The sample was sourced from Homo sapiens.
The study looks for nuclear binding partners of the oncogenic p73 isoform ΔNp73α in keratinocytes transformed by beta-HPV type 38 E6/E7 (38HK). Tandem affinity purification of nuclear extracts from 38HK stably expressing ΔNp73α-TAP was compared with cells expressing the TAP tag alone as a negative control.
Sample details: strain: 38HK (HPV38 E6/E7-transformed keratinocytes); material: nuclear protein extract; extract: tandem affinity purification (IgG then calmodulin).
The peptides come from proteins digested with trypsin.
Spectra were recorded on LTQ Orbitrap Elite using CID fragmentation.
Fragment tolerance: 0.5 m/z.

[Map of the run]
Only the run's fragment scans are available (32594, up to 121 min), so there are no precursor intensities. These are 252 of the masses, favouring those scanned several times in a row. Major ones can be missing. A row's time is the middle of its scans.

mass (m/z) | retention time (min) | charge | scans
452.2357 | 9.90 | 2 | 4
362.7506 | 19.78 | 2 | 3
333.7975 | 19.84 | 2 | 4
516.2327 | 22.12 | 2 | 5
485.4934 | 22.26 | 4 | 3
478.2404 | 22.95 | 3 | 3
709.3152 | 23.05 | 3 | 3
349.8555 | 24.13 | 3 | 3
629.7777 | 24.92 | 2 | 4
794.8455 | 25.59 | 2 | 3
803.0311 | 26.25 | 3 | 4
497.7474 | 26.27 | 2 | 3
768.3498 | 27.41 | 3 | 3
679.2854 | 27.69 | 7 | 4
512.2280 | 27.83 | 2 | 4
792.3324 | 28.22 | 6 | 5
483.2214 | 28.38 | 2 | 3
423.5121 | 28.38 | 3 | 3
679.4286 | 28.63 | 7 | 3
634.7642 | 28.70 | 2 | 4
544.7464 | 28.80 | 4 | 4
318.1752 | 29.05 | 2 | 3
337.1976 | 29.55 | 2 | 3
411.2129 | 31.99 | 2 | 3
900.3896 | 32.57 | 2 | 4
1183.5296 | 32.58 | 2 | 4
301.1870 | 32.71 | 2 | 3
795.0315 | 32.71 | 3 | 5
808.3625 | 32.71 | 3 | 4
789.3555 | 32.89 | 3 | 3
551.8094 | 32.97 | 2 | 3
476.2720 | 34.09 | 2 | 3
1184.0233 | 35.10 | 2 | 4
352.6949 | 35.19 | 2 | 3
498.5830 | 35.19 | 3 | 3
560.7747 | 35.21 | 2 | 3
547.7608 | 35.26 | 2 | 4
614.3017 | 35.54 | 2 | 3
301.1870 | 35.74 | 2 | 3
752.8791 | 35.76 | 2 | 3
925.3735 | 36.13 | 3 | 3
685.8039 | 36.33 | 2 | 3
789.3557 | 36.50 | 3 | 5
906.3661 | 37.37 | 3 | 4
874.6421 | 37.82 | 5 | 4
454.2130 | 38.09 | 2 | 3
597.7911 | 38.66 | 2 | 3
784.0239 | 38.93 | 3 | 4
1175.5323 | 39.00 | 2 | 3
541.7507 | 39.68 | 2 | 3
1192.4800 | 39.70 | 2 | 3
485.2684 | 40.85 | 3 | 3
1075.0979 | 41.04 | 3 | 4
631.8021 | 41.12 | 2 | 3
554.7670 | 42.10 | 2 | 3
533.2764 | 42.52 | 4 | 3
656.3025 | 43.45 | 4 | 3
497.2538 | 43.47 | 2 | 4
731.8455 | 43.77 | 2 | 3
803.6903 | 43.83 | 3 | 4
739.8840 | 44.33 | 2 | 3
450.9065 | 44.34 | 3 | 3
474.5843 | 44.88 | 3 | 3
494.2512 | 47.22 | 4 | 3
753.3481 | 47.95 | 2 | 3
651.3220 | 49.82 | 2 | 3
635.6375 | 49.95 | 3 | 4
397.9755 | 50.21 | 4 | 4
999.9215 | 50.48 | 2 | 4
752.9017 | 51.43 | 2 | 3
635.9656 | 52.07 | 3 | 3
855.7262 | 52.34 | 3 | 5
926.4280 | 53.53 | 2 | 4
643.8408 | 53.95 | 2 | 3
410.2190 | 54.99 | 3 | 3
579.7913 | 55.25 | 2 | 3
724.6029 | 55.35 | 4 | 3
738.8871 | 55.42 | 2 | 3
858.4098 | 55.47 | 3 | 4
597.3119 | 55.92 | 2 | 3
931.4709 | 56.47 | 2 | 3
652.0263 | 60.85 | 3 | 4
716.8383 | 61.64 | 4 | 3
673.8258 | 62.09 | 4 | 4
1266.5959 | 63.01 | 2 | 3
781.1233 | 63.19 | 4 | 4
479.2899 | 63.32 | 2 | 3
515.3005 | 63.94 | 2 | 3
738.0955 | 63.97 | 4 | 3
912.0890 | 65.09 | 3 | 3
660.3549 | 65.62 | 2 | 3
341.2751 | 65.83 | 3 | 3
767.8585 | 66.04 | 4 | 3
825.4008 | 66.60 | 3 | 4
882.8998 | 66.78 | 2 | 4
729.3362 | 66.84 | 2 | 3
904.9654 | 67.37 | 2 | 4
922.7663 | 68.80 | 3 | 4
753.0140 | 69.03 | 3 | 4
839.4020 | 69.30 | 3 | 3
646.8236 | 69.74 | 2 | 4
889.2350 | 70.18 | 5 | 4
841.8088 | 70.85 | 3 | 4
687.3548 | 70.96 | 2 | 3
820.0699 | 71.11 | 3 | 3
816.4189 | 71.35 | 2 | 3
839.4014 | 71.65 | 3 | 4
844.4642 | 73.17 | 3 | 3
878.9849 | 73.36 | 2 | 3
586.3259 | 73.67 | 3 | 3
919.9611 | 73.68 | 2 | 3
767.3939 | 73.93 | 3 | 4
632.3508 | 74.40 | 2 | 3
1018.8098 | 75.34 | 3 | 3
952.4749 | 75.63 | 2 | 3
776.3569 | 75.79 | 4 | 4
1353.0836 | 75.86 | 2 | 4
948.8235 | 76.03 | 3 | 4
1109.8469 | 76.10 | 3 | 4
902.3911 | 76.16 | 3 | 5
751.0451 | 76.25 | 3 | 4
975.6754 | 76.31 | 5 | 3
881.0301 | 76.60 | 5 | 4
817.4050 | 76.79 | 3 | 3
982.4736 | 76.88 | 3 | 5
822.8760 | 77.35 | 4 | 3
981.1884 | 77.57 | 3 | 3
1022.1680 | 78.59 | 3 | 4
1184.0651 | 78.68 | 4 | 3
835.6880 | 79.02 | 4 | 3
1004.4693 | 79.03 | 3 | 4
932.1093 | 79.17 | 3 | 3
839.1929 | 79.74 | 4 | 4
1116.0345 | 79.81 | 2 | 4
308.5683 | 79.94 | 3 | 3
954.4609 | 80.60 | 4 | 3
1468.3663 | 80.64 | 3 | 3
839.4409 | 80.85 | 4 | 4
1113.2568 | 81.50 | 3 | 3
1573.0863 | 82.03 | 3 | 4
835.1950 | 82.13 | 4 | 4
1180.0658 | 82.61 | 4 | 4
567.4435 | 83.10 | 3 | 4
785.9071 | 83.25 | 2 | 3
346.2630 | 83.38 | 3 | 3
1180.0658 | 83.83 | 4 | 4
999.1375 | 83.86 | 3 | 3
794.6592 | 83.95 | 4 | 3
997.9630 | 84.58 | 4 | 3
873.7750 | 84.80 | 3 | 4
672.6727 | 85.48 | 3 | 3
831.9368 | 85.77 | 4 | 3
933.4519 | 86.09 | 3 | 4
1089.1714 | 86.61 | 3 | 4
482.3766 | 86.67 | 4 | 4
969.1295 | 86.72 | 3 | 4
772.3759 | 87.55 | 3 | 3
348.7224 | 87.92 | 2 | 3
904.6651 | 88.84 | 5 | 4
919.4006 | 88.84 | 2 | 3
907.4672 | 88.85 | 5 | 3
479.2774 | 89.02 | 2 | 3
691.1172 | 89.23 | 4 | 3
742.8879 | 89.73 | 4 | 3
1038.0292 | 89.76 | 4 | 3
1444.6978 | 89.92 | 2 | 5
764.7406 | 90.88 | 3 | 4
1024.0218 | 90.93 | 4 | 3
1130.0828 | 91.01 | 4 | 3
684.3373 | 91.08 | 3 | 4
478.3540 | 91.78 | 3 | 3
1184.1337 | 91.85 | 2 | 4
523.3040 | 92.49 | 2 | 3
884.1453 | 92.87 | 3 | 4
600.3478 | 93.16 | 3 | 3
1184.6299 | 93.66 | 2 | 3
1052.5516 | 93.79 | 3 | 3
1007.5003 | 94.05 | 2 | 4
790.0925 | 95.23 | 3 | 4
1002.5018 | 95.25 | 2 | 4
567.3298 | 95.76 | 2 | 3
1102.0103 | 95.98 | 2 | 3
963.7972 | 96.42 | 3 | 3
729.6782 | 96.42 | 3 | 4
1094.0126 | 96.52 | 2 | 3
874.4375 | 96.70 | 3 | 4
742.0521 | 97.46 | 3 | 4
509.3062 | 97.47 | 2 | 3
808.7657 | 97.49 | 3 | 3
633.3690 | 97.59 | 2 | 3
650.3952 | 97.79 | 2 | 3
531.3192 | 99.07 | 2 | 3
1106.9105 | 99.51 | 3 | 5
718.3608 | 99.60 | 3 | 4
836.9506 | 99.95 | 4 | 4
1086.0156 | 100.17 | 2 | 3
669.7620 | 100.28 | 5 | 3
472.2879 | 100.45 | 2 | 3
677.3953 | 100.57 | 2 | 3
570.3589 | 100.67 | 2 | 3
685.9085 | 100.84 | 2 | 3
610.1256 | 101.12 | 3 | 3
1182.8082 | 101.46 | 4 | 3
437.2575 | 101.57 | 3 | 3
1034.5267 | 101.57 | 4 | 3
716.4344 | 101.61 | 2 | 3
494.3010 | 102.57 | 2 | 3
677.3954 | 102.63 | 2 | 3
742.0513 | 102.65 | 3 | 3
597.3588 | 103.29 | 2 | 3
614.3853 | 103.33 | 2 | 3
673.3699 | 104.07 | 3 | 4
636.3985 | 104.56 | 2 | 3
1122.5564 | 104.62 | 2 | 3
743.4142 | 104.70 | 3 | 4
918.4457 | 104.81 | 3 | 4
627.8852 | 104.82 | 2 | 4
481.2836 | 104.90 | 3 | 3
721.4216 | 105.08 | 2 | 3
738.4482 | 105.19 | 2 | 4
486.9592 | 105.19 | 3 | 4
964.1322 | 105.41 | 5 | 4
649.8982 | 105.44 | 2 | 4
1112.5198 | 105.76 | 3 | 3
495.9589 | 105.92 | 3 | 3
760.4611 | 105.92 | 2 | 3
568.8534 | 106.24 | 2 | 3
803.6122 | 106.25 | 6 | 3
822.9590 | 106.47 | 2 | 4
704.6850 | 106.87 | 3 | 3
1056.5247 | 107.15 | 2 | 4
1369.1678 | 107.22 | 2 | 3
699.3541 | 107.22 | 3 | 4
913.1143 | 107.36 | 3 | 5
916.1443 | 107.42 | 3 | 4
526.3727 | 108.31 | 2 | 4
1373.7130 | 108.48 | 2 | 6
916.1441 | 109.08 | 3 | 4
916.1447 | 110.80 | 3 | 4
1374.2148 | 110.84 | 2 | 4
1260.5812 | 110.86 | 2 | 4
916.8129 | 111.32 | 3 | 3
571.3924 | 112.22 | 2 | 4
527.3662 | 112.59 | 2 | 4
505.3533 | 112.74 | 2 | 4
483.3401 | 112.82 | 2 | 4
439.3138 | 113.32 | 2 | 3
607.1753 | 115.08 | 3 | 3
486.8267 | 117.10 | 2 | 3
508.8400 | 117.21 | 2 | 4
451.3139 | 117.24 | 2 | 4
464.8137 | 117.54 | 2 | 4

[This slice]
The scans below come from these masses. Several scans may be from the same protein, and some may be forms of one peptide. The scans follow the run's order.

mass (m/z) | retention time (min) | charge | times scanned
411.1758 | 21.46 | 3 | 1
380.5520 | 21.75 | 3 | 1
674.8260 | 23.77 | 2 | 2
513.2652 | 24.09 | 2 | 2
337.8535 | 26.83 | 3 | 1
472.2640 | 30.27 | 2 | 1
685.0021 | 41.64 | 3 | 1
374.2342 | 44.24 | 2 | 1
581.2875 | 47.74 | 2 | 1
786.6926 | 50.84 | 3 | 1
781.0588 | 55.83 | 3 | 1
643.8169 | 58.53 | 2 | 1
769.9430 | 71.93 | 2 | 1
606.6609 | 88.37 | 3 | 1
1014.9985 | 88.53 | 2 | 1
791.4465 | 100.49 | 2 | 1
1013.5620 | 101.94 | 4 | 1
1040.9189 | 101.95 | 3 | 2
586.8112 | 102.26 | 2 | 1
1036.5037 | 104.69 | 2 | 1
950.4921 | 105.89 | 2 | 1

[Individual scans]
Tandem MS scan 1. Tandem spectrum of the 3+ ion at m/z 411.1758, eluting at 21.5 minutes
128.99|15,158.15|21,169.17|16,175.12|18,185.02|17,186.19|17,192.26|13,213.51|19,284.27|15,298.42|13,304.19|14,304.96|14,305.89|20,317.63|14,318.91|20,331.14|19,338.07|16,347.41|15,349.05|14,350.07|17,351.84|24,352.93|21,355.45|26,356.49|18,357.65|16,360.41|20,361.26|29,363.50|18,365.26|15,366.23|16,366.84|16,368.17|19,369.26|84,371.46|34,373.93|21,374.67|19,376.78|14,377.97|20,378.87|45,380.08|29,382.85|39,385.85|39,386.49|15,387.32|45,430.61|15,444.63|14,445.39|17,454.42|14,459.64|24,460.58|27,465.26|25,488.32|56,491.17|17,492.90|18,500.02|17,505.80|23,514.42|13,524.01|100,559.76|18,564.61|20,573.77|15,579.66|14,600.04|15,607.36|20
Matched peaks: 175.12 = y1; 351.84 = y5 2+; 387.32 = y6 2+; 488.32 = y8 2+; 524.01 = y9 2+
Peptide: NAASDAEM[Oxidation]NHR
P(correct): 98%
Protein: A-kinase anchor protein 13 (AKAP13, Q12802)

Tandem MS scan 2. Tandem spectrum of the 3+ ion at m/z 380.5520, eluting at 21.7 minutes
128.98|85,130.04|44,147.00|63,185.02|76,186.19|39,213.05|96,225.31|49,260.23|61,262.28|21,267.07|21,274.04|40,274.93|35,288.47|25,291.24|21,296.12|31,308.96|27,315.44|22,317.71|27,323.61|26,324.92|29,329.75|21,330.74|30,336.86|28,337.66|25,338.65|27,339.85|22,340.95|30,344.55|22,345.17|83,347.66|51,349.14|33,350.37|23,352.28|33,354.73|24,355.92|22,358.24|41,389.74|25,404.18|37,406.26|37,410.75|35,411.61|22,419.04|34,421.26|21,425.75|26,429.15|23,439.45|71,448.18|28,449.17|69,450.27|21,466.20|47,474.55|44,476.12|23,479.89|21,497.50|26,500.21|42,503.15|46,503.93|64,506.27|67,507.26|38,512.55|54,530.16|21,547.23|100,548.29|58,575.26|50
Matched peaks: 147.00 = y1; 345.17 = y3; 406.26 = y7 2+; 448.18 = b4-H2O or b8 2+; 466.20 = b4; 497.50 = b9 2+ or y9-H2O 2+; 506.27 = y9 2+; 575.26 = y5
Peptide: KAEHVTEVVK
P(correct): 99%
Protein: Tumor protein 63 (TP63, Q9H3D4)

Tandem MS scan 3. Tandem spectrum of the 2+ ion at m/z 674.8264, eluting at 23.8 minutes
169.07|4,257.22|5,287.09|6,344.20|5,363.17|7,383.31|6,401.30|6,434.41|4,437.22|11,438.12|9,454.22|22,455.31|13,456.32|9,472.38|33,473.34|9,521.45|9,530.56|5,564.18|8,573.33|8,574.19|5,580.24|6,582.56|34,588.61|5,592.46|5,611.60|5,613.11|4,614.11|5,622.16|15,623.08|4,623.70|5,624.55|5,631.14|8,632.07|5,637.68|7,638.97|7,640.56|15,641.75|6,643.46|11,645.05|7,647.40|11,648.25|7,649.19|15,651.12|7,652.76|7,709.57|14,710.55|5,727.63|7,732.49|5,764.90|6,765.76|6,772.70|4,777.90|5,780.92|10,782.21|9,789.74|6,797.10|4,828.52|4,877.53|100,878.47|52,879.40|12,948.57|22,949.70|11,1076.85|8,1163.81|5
Matched peaks: 169.07 = b2-NH3; 363.17 = y3; 383.31 = b4-H2O; 401.30 = b4; 434.41 = y4; 454.22 = b5-H2O; 472.38 = b5; 473.34 = b5 isotope; 521.45 = y5; 582.56 = y12 2+; 640.56 = b7; 641.75 = b7 isotope; 709.57 = y7; 727.63 = b8; 828.52 = b9; 877.53 = y9; 878.47 = y9 isotope; 948.57 = y10; 949.70 = y10 isotope; 1076.85 = y11; 1163.81 = y12
Peptide: GQSQAPASTSASTR
P(correct): 99%
Protein: A-kinase anchor protein 13 (AKAP13, Q12802)

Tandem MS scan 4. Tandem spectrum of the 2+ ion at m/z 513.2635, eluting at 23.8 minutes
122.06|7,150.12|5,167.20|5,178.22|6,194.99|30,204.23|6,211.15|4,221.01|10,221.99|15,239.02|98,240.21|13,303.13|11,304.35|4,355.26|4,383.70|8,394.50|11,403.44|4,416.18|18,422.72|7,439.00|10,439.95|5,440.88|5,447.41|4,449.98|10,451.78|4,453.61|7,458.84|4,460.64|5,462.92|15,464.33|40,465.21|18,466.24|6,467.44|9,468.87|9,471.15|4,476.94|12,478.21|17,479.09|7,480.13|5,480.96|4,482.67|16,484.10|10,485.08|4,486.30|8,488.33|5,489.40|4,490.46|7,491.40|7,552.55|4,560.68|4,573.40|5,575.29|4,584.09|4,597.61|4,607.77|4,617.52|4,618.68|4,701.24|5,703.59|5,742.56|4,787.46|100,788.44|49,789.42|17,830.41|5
Matched peaks: 221.01 = b2-H2O; 221.99 = b2-NH3; 239.02 = b2; 303.13 = y3; 416.18 = y4; 462.92 = y8 2+; 787.46 = y7; 788.44 = y7 isotope
Peptide: THPNC[Carbamidomethyl]IVGK
P(correct): 98%
Protein: 1-phosphatidylinositol 3-phosphate 5-kinase (PIKFYVE, Q9Y2I7)

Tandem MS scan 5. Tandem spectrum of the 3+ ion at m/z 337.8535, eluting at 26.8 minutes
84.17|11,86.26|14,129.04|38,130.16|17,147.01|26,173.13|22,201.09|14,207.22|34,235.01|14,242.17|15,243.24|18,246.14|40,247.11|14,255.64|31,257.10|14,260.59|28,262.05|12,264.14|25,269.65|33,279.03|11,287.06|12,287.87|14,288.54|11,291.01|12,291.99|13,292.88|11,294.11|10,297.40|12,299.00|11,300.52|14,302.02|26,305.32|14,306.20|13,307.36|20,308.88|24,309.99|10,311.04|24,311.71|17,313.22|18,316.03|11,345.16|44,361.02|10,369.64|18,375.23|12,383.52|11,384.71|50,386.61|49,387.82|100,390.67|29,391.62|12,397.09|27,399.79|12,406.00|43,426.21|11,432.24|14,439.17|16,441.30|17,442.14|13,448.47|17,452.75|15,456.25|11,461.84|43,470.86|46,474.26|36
Relative to scan 2, the neutral mass is about 128.10 Da lighter. Recurring here: scan 2's y1, y3 and y7 2+.
Matched peaks: 129.04 = y1-H2O; 147.01 = y1; 201.09 = b2; 246.14 = y2; 269.65 = b5 2+; 345.16 = y3; 406.00 = y7 2+; 470.86 = y8 2+; 474.26 = y4
Peptide: AEHVTEVVK
P(correct): 99%
Protein: Tumor protein 63 (TP63, Q9H3D4)

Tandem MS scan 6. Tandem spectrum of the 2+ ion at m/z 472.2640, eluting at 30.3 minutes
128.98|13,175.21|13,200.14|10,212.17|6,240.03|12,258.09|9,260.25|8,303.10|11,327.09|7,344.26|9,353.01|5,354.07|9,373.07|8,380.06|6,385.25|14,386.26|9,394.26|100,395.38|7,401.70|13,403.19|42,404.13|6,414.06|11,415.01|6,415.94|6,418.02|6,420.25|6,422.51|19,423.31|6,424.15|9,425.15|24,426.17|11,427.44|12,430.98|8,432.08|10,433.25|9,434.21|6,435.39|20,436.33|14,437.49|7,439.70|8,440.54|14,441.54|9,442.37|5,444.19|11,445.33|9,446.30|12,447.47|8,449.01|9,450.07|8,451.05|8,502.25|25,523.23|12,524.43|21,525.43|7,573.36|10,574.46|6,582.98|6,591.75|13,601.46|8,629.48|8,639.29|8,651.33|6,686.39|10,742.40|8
Matched peaks: 128.98 = y1-H2O; 240.03 = b2-H2O; 258.09 = b2; 353.01 = b3-H2O; 354.07 = b3-NH3; 385.25 = y3-H2O; 403.19 = y3; 404.13 = y3 isotope; 424.15 = b4-H2O; 425.15 = b4-NH3; 502.25 = y4; 523.23 = b5-H2O; 573.36 = y5; 651.33 = b6-H2O; 686.39 = y6
Peptide: QELAVQQK
P(correct): 98%
Protein: Nuclear distribution protein nudE homolog 1 (NDE1, Q9NXR1)

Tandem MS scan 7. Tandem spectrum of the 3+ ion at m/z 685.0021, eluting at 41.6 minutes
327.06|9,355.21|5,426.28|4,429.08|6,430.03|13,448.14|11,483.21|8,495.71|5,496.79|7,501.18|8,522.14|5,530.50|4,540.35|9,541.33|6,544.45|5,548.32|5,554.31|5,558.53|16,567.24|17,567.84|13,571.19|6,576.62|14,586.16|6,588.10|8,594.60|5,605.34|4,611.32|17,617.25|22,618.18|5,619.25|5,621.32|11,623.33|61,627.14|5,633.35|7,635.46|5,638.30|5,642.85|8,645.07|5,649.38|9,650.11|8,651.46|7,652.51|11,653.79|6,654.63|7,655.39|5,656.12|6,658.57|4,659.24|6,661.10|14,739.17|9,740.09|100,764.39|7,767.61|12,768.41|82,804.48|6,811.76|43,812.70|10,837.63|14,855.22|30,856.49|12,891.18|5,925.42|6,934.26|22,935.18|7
Matched peaks: 448.14 = y4-H2O or y8 2+; 483.21 = y9 2+; 567.24 = y11 2+; 611.32 = y12 2+; 623.33 = y19 3+; 811.76 = y16 2+; 855.22 = y17 2+; 934.26 = y19 2+
Peptide: SVSASSGPC[Carbamidomethyl]SPAAPHPPPPPR
P(correct): 99%
Protein: Protein FAM83A (FAM83A, Q86UY5)

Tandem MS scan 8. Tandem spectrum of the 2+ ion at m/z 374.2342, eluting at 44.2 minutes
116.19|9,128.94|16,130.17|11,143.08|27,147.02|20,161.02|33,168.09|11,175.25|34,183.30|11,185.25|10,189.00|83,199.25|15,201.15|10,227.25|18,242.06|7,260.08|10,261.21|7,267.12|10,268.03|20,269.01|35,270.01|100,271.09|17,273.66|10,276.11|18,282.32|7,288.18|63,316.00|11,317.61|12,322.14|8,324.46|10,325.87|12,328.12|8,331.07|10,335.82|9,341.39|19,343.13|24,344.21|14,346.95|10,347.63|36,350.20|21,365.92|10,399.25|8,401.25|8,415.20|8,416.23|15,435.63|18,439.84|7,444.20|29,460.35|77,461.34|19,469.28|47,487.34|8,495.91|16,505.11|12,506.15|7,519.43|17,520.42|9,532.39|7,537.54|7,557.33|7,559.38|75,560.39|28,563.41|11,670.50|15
Matched peaks: 147.02 = y1; 161.02 = a2; 189.00 = b2; 242.06 = y2-H2O; 260.08 = y2 or a3; 270.01 = b3-H2O; 288.18 = b3; 401.25 = b4; 460.35 = y4; 461.34 = y4 isotope; 559.38 = y5; 560.39 = y5 isotope
Peptide: STVISLK
P(correct): 98%
Protein: A-kinase anchor protein 13 (AKAP13, Q12802) (or a close relative)

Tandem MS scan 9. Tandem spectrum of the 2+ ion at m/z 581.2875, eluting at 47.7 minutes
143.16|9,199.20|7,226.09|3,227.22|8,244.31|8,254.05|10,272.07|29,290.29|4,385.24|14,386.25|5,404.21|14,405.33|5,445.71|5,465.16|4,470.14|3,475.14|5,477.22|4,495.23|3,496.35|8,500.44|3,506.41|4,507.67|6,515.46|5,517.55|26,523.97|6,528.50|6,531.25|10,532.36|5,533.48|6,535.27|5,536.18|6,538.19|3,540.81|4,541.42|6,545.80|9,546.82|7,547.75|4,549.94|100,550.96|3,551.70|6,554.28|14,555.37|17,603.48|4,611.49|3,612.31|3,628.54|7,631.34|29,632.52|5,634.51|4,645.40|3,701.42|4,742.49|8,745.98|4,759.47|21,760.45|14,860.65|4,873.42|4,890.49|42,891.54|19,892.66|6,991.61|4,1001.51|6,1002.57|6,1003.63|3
Matched peaks: 143.16 = a1; 254.05 = b2-H2O; 272.07 = b2 or y2-H2O; 290.29 = y2; 385.24 = b3-H2O; 404.21 = y3; 405.33 = y3 isotope; 445.71 = y7 2+; 496.35 = y8 2+; 531.25 = b4; 631.34 = y5; 632.52 = y5 isotope; 645.40 = b5; 759.47 = y6; 873.42 = y7-NH3; 890.49 = y7; 891.54 = y7 isotope; 991.61 = y8
Peptide: [Carbamidomethyl]-ITMQNLNDR
P(correct): 45%
Runners-up: [Carbamidomethyl]-LTMQNLNDR (prob. 45%)
Leucine and isoleucine cannot be told apart here.
Protein: Keratin, type I cytoskeletal 19 (KRT19, P08727) (or a close relative)

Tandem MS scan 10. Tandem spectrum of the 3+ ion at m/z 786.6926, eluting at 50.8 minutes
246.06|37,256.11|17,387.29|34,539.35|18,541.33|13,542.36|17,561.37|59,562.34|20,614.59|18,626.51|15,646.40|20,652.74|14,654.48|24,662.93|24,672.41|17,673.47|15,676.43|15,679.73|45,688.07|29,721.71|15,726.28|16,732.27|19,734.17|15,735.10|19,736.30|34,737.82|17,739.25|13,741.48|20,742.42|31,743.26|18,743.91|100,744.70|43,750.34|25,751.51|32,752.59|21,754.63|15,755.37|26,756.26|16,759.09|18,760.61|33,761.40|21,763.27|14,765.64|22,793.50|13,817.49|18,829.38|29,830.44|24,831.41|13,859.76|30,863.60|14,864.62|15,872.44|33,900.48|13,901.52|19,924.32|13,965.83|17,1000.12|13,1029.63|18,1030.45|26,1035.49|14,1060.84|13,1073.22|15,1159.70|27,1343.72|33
Matched peaks: 246.06 = y2 or a3; 256.11 = b3-H2O; 387.29 = y7 2+; 561.37 = y5; 562.34 = y5 isotope; 626.51 = b6; 676.43 = y6; 679.73 = b13 2+; 688.07 = y12 2+; 743.91 = b14 2+; 755.37 = y7-H2O; 756.26 = y7-H2O isotope; 793.50 = b15 2+; 872.44 = y8
Peptide: SGERPVTAGEEDEQ[Deamidated]VPDSIDAR
P(correct): 55%
Protein: Cytosolic iron-sulfur assembly component 2B (CIAO2B, Q9Y3D0), if the peptide is right

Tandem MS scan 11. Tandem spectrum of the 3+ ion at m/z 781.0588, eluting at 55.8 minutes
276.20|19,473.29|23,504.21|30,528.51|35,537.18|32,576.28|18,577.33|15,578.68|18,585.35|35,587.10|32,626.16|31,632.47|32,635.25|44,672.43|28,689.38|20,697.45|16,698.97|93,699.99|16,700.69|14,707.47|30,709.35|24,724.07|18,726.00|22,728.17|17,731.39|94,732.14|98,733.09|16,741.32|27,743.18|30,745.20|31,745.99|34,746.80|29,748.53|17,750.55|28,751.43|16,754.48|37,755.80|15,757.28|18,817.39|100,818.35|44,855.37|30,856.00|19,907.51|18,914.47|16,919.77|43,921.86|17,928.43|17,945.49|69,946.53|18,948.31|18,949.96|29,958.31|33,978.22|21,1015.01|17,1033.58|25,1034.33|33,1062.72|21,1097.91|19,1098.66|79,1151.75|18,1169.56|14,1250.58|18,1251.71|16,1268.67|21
Matched peaks: 276.20 = y2; 473.29 = y8 2+; 504.21 = y4; 576.28 = b10-H2O 2+; 585.35 = b10 2+; 587.10 = y10 2+; 632.47 = y5; 635.25 = b11 2+; 698.97 = b12 2+; 817.39 = y7; 818.35 = y7 isotope; 855.37 = b15 2+; 919.77 = b16 2+; 928.43 = y8-NH3; 945.49 = y8; 946.53 = y8 isotope; 958.31 = y16 2+; 1033.58 = b18 2+; 1169.56 = b10; 1250.58 = b11-H2O; 1251.71 = b11-H2O isotope; 1268.67 = b11
Peptide: EALLAQREEEVQQGQQDLEK
P(correct): 99%
Protein: A-kinase anchor protein 13 (AKAP13, Q12802)

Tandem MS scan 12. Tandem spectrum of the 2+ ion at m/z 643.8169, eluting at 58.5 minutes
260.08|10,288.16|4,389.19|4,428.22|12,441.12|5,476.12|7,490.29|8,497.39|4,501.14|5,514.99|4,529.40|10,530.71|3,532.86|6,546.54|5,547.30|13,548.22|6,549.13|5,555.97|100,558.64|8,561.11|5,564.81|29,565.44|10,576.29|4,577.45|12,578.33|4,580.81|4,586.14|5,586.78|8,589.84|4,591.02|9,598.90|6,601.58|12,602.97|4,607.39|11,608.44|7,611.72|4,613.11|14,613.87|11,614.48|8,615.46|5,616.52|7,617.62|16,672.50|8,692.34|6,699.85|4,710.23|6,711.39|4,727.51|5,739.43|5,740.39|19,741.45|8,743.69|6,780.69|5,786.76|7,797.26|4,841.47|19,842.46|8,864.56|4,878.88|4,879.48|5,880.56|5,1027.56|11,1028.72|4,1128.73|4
Matched peaks: 260.08 = b3; 389.19 = y3; 428.22 = b4-H2O; 490.29 = y4; 529.40 = b5-H2O; 547.30 = b5; 548.22 = b5 isotope; 555.97 = y9-H2O 2+; 564.81 = y9 2+; 577.45 = y5; 578.33 = y5 isotope; 692.34 = b6-H2O; 740.39 = y6; 741.45 = y6 isotope; 841.47 = y7; 842.46 = y7 isotope; 1027.56 = y8; 1028.72 = y8 isotope; 1128.73 = y9
Peptide: SATWTYSTELK
P(correct): 99%
Protein: Tumor protein 63 (TP63, Q9H3D4)

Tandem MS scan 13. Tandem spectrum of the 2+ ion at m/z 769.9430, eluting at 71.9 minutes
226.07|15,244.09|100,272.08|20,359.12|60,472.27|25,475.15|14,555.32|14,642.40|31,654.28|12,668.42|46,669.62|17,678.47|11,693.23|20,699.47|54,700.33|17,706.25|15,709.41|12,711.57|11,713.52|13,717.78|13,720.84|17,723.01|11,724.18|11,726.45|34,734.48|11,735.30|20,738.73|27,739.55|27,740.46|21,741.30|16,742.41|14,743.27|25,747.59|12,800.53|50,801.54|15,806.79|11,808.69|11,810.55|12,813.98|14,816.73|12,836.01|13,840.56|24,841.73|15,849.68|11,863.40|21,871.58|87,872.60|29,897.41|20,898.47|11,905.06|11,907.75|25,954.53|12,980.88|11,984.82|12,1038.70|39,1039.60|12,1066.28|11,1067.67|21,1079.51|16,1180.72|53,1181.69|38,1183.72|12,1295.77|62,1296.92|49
Matched peaks: 244.09 = y2; 359.12 = y3; 472.27 = y4; 555.32 = b5; 642.40 = y6; 668.42 = b6; 669.62 = b6 isotope; 699.47 = y7; 700.33 = y7 isotope; 713.52 = y14 2+; 739.55 = b7; 800.53 = y8; 801.54 = y8 isotope; 840.56 = b8; 841.73 = b8 isotope; 871.58 = y9; 872.60 = y9 isotope; 897.41 = b9; 898.47 = b9 isotope; 954.53 = b10; 1067.67 = b11; 1180.72 = b12; 1181.69 = b12 isotope; 1183.72 = y12; 1295.77 = b13; 1296.92 = b13 isotope
Peptide: LLEAQIATGGIIDPK
P(correct): 99%
Protein: Desmoplakin (DSP, P15924)

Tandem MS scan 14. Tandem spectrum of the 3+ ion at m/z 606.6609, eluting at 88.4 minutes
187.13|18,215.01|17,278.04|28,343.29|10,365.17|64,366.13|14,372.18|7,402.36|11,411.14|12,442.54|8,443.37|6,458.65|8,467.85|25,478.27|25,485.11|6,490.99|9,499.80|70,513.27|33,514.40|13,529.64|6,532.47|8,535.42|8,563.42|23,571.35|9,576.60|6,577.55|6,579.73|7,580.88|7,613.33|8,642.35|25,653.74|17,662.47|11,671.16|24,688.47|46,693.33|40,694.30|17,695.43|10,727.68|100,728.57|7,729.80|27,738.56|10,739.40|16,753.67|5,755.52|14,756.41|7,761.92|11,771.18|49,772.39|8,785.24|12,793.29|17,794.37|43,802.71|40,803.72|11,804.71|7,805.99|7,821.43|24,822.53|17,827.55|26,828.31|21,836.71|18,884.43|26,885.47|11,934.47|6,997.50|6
Matched peaks: 187.13 = a2; 215.01 = b2; 278.04 = y2; 343.29 = b3; 365.17 = y3; 366.13 = y3 isotope; 372.18 = a4; 411.14 = y7 2+; 467.85 = y8 2+; 478.27 = y4; 513.27 = b5; 514.40 = b5 isotope; 532.47 = y9 2+; 563.42 = b10 2+; 642.35 = b6; 671.16 = b12 2+; 693.33 = y6; 694.30 = y6 isotope; 727.68 = b13 2+; 738.56 = y13 2+; 755.52 = b7; 756.41 = b7 isotope; 761.92 = b14-H2O 2+; 771.18 = b14 2+; 802.71 = y14 2+; 821.43 = y7; 827.55 = b15-H2O 2+; 836.71 = b15 2+; 884.43 = b8; 885.47 = b8 isotope; 934.47 = y8; 997.50 = b9
Peptide: TLQGLEIELQSQLSMK
P(correct): 50%
Runners-up: TIQGLEIELQSQLSMK (prob. 50%)
Leucine and isoleucine cannot be told apart here.
Protein: Keratin, type I cytoskeletal 19 (KRT19, P08727) (or a close relative)

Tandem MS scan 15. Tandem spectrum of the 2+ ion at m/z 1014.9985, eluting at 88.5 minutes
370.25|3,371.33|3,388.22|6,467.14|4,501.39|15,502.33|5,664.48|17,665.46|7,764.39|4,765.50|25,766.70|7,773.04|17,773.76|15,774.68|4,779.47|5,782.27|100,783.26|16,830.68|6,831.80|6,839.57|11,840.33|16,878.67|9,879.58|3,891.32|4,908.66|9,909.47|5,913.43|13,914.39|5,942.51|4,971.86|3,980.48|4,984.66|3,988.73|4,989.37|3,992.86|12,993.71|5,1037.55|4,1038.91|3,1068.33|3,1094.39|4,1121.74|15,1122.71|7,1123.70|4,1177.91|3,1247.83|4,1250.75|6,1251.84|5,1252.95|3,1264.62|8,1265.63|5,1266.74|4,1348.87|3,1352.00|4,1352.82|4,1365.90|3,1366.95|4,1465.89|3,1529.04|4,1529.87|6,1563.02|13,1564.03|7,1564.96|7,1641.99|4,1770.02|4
Matched peaks: 370.25 = y3-H2O; 371.33 = y3-NH3; 388.22 = y3; 467.14 = b4; 501.39 = y4; 502.33 = y4 isotope; 664.48 = y5; 665.46 = y5 isotope; 765.50 = y6; 773.04 = y13-H2O 2+; 779.47 = b7; 782.27 = y13 2+; 839.57 = y14 2+; 878.67 = y7; 879.58 = y7 isotope; 913.43 = y15 2+; 1037.55 = b9; 1121.74 = y9; 1122.71 = y9 isotope; 1250.75 = y10; 1251.84 = y10 isotope; 1264.62 = b11; 1265.63 = b11 isotope; 1465.89 = y12; 1563.02 = y13; 1564.03 = y13 isotope; 1770.02 = b15
Peptide: GFFDPNTEENLTYLQLK
P(correct): 99%
Protein: Desmoplakin (DSP, P15924)

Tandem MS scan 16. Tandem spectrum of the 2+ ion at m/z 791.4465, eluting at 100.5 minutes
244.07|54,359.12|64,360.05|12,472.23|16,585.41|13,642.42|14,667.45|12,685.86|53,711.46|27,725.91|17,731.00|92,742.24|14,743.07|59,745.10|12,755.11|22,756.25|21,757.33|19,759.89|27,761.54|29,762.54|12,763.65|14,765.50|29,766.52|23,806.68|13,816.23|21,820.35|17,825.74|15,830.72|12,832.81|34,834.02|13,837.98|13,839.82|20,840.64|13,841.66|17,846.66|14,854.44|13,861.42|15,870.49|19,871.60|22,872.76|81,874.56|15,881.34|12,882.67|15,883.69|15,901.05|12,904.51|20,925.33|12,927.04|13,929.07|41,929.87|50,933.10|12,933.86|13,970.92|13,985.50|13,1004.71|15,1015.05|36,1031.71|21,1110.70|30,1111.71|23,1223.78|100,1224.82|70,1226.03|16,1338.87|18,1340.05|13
Compared with scan 13, the neutral mass is about 43.01 Da heavier. The peaks in common include scan 13's y2, y3, y4, y6 and y9. Moved by the same mass: scan 13's b6 to 711.46, b8 to 883.69, b11 to 1110.70, b12 to 1223.78, b13 to 1338.87.
Matched peaks: 244.07 = y2; 359.12 = y3; 360.05 = y3 isotope; 472.23 = y4; 585.41 = y5; 642.42 = y6; 711.46 = b6; 765.50 = b7-NH3; 871.60 = y9; 883.69 = b8; 1110.70 = b11; 1111.71 = b11 isotope; 1223.78 = b12; 1224.82 = b12 isotope; 1338.87 = b13; 1340.05 = b13 isotope
Peptide: [Carbamyl]-LLEAQIATGGIIDPK
P(correct): 85%
Protein: Desmoplakin (DSP, P15924)

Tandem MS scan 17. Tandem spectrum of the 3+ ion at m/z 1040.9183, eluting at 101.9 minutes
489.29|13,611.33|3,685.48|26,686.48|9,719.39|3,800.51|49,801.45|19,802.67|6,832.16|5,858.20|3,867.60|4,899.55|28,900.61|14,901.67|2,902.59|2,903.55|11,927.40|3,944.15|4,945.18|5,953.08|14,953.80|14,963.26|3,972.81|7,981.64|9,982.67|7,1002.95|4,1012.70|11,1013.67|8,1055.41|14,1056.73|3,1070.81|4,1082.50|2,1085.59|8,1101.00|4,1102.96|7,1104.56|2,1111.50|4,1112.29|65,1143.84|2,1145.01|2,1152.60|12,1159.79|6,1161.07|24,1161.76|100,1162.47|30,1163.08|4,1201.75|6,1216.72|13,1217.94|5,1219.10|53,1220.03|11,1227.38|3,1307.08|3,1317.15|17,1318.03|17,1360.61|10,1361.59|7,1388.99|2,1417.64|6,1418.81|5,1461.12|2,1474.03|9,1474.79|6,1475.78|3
Matched peaks: 489.29 = y4; 685.48 = y6; 686.48 = y6 isotope; 800.51 = y7; 801.45 = y7 isotope; 899.55 = y8; 900.61 = y8 isotope; 944.15 = b19-H2O 2+; 953.08 = b19 2+; 981.64 = b20 2+; 1012.70 = y9; 1013.67 = y9 isotope; 1055.41 = b21 2+; 1159.79 = y10; 1161.07 = b23 2+; 1216.72 = y11; 1219.10 = b24 2+; 1317.15 = b26 2+; 1360.61 = b27 2+; 1474.03 = b29 2+
Peptide: IGLVRPGTALELLEAQAATGFIVDPVSNLR
P(correct): 99%
Protein: Desmoplakin (DSP, P15924)

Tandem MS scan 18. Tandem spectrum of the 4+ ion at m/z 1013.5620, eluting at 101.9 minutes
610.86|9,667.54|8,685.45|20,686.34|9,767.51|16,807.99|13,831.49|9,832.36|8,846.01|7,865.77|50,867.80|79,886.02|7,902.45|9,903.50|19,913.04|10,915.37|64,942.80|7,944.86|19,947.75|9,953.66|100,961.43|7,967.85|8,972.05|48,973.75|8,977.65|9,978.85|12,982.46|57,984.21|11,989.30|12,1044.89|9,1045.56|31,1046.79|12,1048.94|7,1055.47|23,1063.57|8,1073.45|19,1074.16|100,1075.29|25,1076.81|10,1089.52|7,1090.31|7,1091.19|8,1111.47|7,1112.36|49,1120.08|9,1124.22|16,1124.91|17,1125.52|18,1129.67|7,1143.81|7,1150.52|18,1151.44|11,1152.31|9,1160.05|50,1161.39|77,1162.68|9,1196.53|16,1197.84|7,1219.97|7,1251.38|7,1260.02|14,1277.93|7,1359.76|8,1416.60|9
Matched peaks: 610.86 = b12 2+; 667.54 = b13 2+; 807.99 = y14 2+; 831.49 = b16 2+; 865.77 = b9 or y15 2+; 902.45 = b18 2+; 915.37 = y16 2+; 961.43 = b10-NH3; 1055.47 = b21 2+; 1073.45 = y19 2+; 1089.52 = b11-H2O; 1120.08 = y31 3+; 1124.22 = y20 2+; 1160.05 = y21 2+; 1161.39 = b23 2+
Peptide: IGLVRPGTALELLEAQAATGFIVDPVSNLRLPVEEAYK as its M+1 isotope
P(correct): 45%
Runners-up: IGLVRPGTALELLEAQAATGFIVDPVSN[Deamidated]LRLPVEEAYK (prob. 30%); IGLVRPGTALELLEAQ[Deamidated]AATGFIVDPVSNLRLPVEEAYK (prob. 5%)
Protein: Desmoplakin (DSP, P15924), if the peptide is right

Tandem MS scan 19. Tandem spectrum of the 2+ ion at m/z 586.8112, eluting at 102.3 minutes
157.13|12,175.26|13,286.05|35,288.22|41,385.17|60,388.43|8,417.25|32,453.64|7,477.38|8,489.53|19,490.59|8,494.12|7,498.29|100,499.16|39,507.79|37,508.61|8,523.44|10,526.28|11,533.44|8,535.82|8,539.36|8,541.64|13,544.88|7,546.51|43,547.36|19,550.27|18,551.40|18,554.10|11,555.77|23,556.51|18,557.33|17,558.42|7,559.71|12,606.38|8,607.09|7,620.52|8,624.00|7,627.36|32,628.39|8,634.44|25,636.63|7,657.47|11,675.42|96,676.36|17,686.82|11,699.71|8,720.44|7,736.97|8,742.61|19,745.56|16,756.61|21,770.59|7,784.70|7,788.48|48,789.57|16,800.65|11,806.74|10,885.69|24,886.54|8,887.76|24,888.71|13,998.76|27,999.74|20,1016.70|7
Matched peaks: 157.13 = b1; 175.26 = y1; 286.05 = b2; 288.22 = y2; 385.17 = b3; 417.25 = y3; 498.29 = b4; 499.16 = b4 isotope; 546.51 = y4; 547.36 = y4 isotope; 627.36 = b5; 628.39 = b5 isotope; 657.47 = y5-H2O; 675.42 = y5; 676.36 = y5 isotope; 756.61 = b6; 770.59 = y6-H2O; 788.48 = y6; 789.57 = y6 isotope; 887.76 = y7; 888.71 = y7 isotope; 1016.70 = y8
Peptide: [Carbamyl]-IEVLEEELR
P(correct): 90%
Protein: Desmoplakin (DSP, P15924)

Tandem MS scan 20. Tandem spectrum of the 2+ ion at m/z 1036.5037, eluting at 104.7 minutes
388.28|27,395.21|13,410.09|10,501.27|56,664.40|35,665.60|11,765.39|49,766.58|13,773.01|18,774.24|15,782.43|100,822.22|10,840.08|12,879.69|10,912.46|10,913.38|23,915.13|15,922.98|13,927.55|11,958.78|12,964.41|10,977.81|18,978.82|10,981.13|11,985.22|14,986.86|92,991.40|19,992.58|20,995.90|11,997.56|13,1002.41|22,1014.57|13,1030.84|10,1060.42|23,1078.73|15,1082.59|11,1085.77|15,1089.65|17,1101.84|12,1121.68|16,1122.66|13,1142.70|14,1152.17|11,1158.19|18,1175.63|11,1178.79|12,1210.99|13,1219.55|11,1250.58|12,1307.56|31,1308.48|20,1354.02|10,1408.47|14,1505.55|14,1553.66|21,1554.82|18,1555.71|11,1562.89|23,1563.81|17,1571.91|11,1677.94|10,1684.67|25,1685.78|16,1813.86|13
Against scan 15, this peptide measures about 43.01 Da heavier. Recurring here: that scan's y3, y4, y5, y6, y9, y10 and y13. Moved by the same mass: that scan's b7 to 822.22, b11 to 1307.56.
Matched peaks: 388.28 = y3; 395.21 = b3; 501.27 = y4; 664.40 = y5; 665.60 = y5 isotope; 765.39 = y6; 766.58 = y6 isotope; 822.22 = b7; 986.86 = y16 2+; 992.58 = y8; 1121.68 = y9; 1122.66 = y9 isotope; 1250.58 = y10; 1307.56 = b11; 1308.48 = b11 isotope; 1408.47 = b12; 1553.66 = b13-H2O; 1554.82 = b13-H2O isotope; 1562.89 = y13; 1563.81 = y13 isotope; 1677.94 = y14; 1684.67 = b14; 1685.78 = b14 isotope
Peptide: [Carbamyl]-GFFDPNTEENLTYLQLK
P(correct): 85%
Protein: Desmoplakin (DSP, P15924)

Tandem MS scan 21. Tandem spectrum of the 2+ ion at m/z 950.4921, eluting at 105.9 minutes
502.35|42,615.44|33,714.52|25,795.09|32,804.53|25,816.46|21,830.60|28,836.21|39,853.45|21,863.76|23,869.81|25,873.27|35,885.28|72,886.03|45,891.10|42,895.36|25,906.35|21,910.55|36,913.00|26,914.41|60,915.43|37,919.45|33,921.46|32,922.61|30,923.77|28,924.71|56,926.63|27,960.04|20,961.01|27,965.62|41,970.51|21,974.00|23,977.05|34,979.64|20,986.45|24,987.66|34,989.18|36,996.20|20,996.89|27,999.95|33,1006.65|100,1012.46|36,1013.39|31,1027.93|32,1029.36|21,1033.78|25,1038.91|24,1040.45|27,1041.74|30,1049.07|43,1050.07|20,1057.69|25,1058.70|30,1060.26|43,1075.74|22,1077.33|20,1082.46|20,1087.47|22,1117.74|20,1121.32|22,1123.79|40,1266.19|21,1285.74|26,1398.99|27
Matched peaks: 502.35 = y4; 615.44 = y5; 714.52 = y6; 836.21 = y15 2+; 873.27 = b8; 914.41 = y8; 915.43 = y8 isotope; 986.45 = b9; 1027.93 = y9; 1040.45 = b10-NH3; 1057.69 = b10; 1285.74 = b12
Peptide: [Carbamyl]-SVQNDSQAIAEVLNQLK
P(correct): 85%
Protein: Desmoplakin (DSP, P15924)

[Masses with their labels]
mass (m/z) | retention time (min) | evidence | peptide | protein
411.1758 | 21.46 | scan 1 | NAASDAEM[Oxidation]NHR | AKAP13
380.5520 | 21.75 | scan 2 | KAEHVTEVVK | TP63
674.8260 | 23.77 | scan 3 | GQSQAPASTSASTR | AKAP13
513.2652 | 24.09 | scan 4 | THPNC[Carbamidomethyl]IVGK | PIKFYVE
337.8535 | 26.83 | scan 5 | AEHVTEVVK | TP63
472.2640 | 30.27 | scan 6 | QELAVQQK | NDE1
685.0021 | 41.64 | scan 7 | SVSASSGPC[Carbamidomethyl]SPAAPHPPPPPR | FAM83A
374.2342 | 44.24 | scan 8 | STVISLK | AKAP13 (or a close relative)
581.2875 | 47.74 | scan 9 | [Carbamidomethyl]-ITMQNLNDR (I or L uncertain) | KRT19 (or a close relative)
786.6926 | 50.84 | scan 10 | SGERPVTAGEEDEQ[Deamidated]VPDSIDAR (uncertain) | CIAO2B, if the peptide is right
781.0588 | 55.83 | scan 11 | EALLAQREEEVQQGQQDLEK | AKAP13
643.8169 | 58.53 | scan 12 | SATWTYSTELK | TP63
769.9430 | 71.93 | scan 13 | LLEAQIATGGIIDPK | DSP
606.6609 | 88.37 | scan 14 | TLQGLEIELQSQLSMK (I or L uncertain) | KRT19 (or a close relative)
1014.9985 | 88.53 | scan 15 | GFFDPNTEENLTYLQLK | DSP
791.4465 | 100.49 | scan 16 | [Carbamyl]-LLEAQIATGGIIDPK | DSP
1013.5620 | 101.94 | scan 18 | IGLVRPGTALELLEAQAATGFIVDPVSNLRLPVEEAYK as its M+1 isotope (only a guess) | DSP, if the peptide is right
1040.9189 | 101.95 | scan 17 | IGLVRPGTALELLEAQAATGFIVDPVSNLR | DSP
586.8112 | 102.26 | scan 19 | [Carbamyl]-IEVLEEELR | DSP
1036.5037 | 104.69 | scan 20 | [Carbamyl]-GFFDPNTEENLTYLQLK | DSP
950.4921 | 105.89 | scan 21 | [Carbamyl]-SVQNDSQAIAEVLNQLK | DSP

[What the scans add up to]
- Scans 1, 3, 8 and 11: 4 peptides of A-kinase anchor protein 13 (AKAP13, Q12802). These scans cover residues 1571-1581, 2278-2284, 2616-2635 and 2759-2772 of its 2813 residues. 1 of the peptides could also come from a close relative.
- Scans 2, 5 and 12: 3 peptides of Tumor protein 63 (TP63, Q9H3D4). These scans cover residues 189-199 and 233-242 of its 680 residues.
- Scans 9 and 14: 2 peptides of Keratin, type I cytoskeletal 19 (KRT19, P08727). These scans cover residues 82-90 and 302-317 of its 400 residues. Each could also come from a close relative.
- Scans 13, 15, 16, 17, 19, 20 and 21: 5 peptides of Desmoplakin (DSP, P15924). These scans cover residues 711-727, 1034-1042, 2280-2309, 2367-2381 and 2414-2430 of its 2871 residues. Scan 18 may belong here too.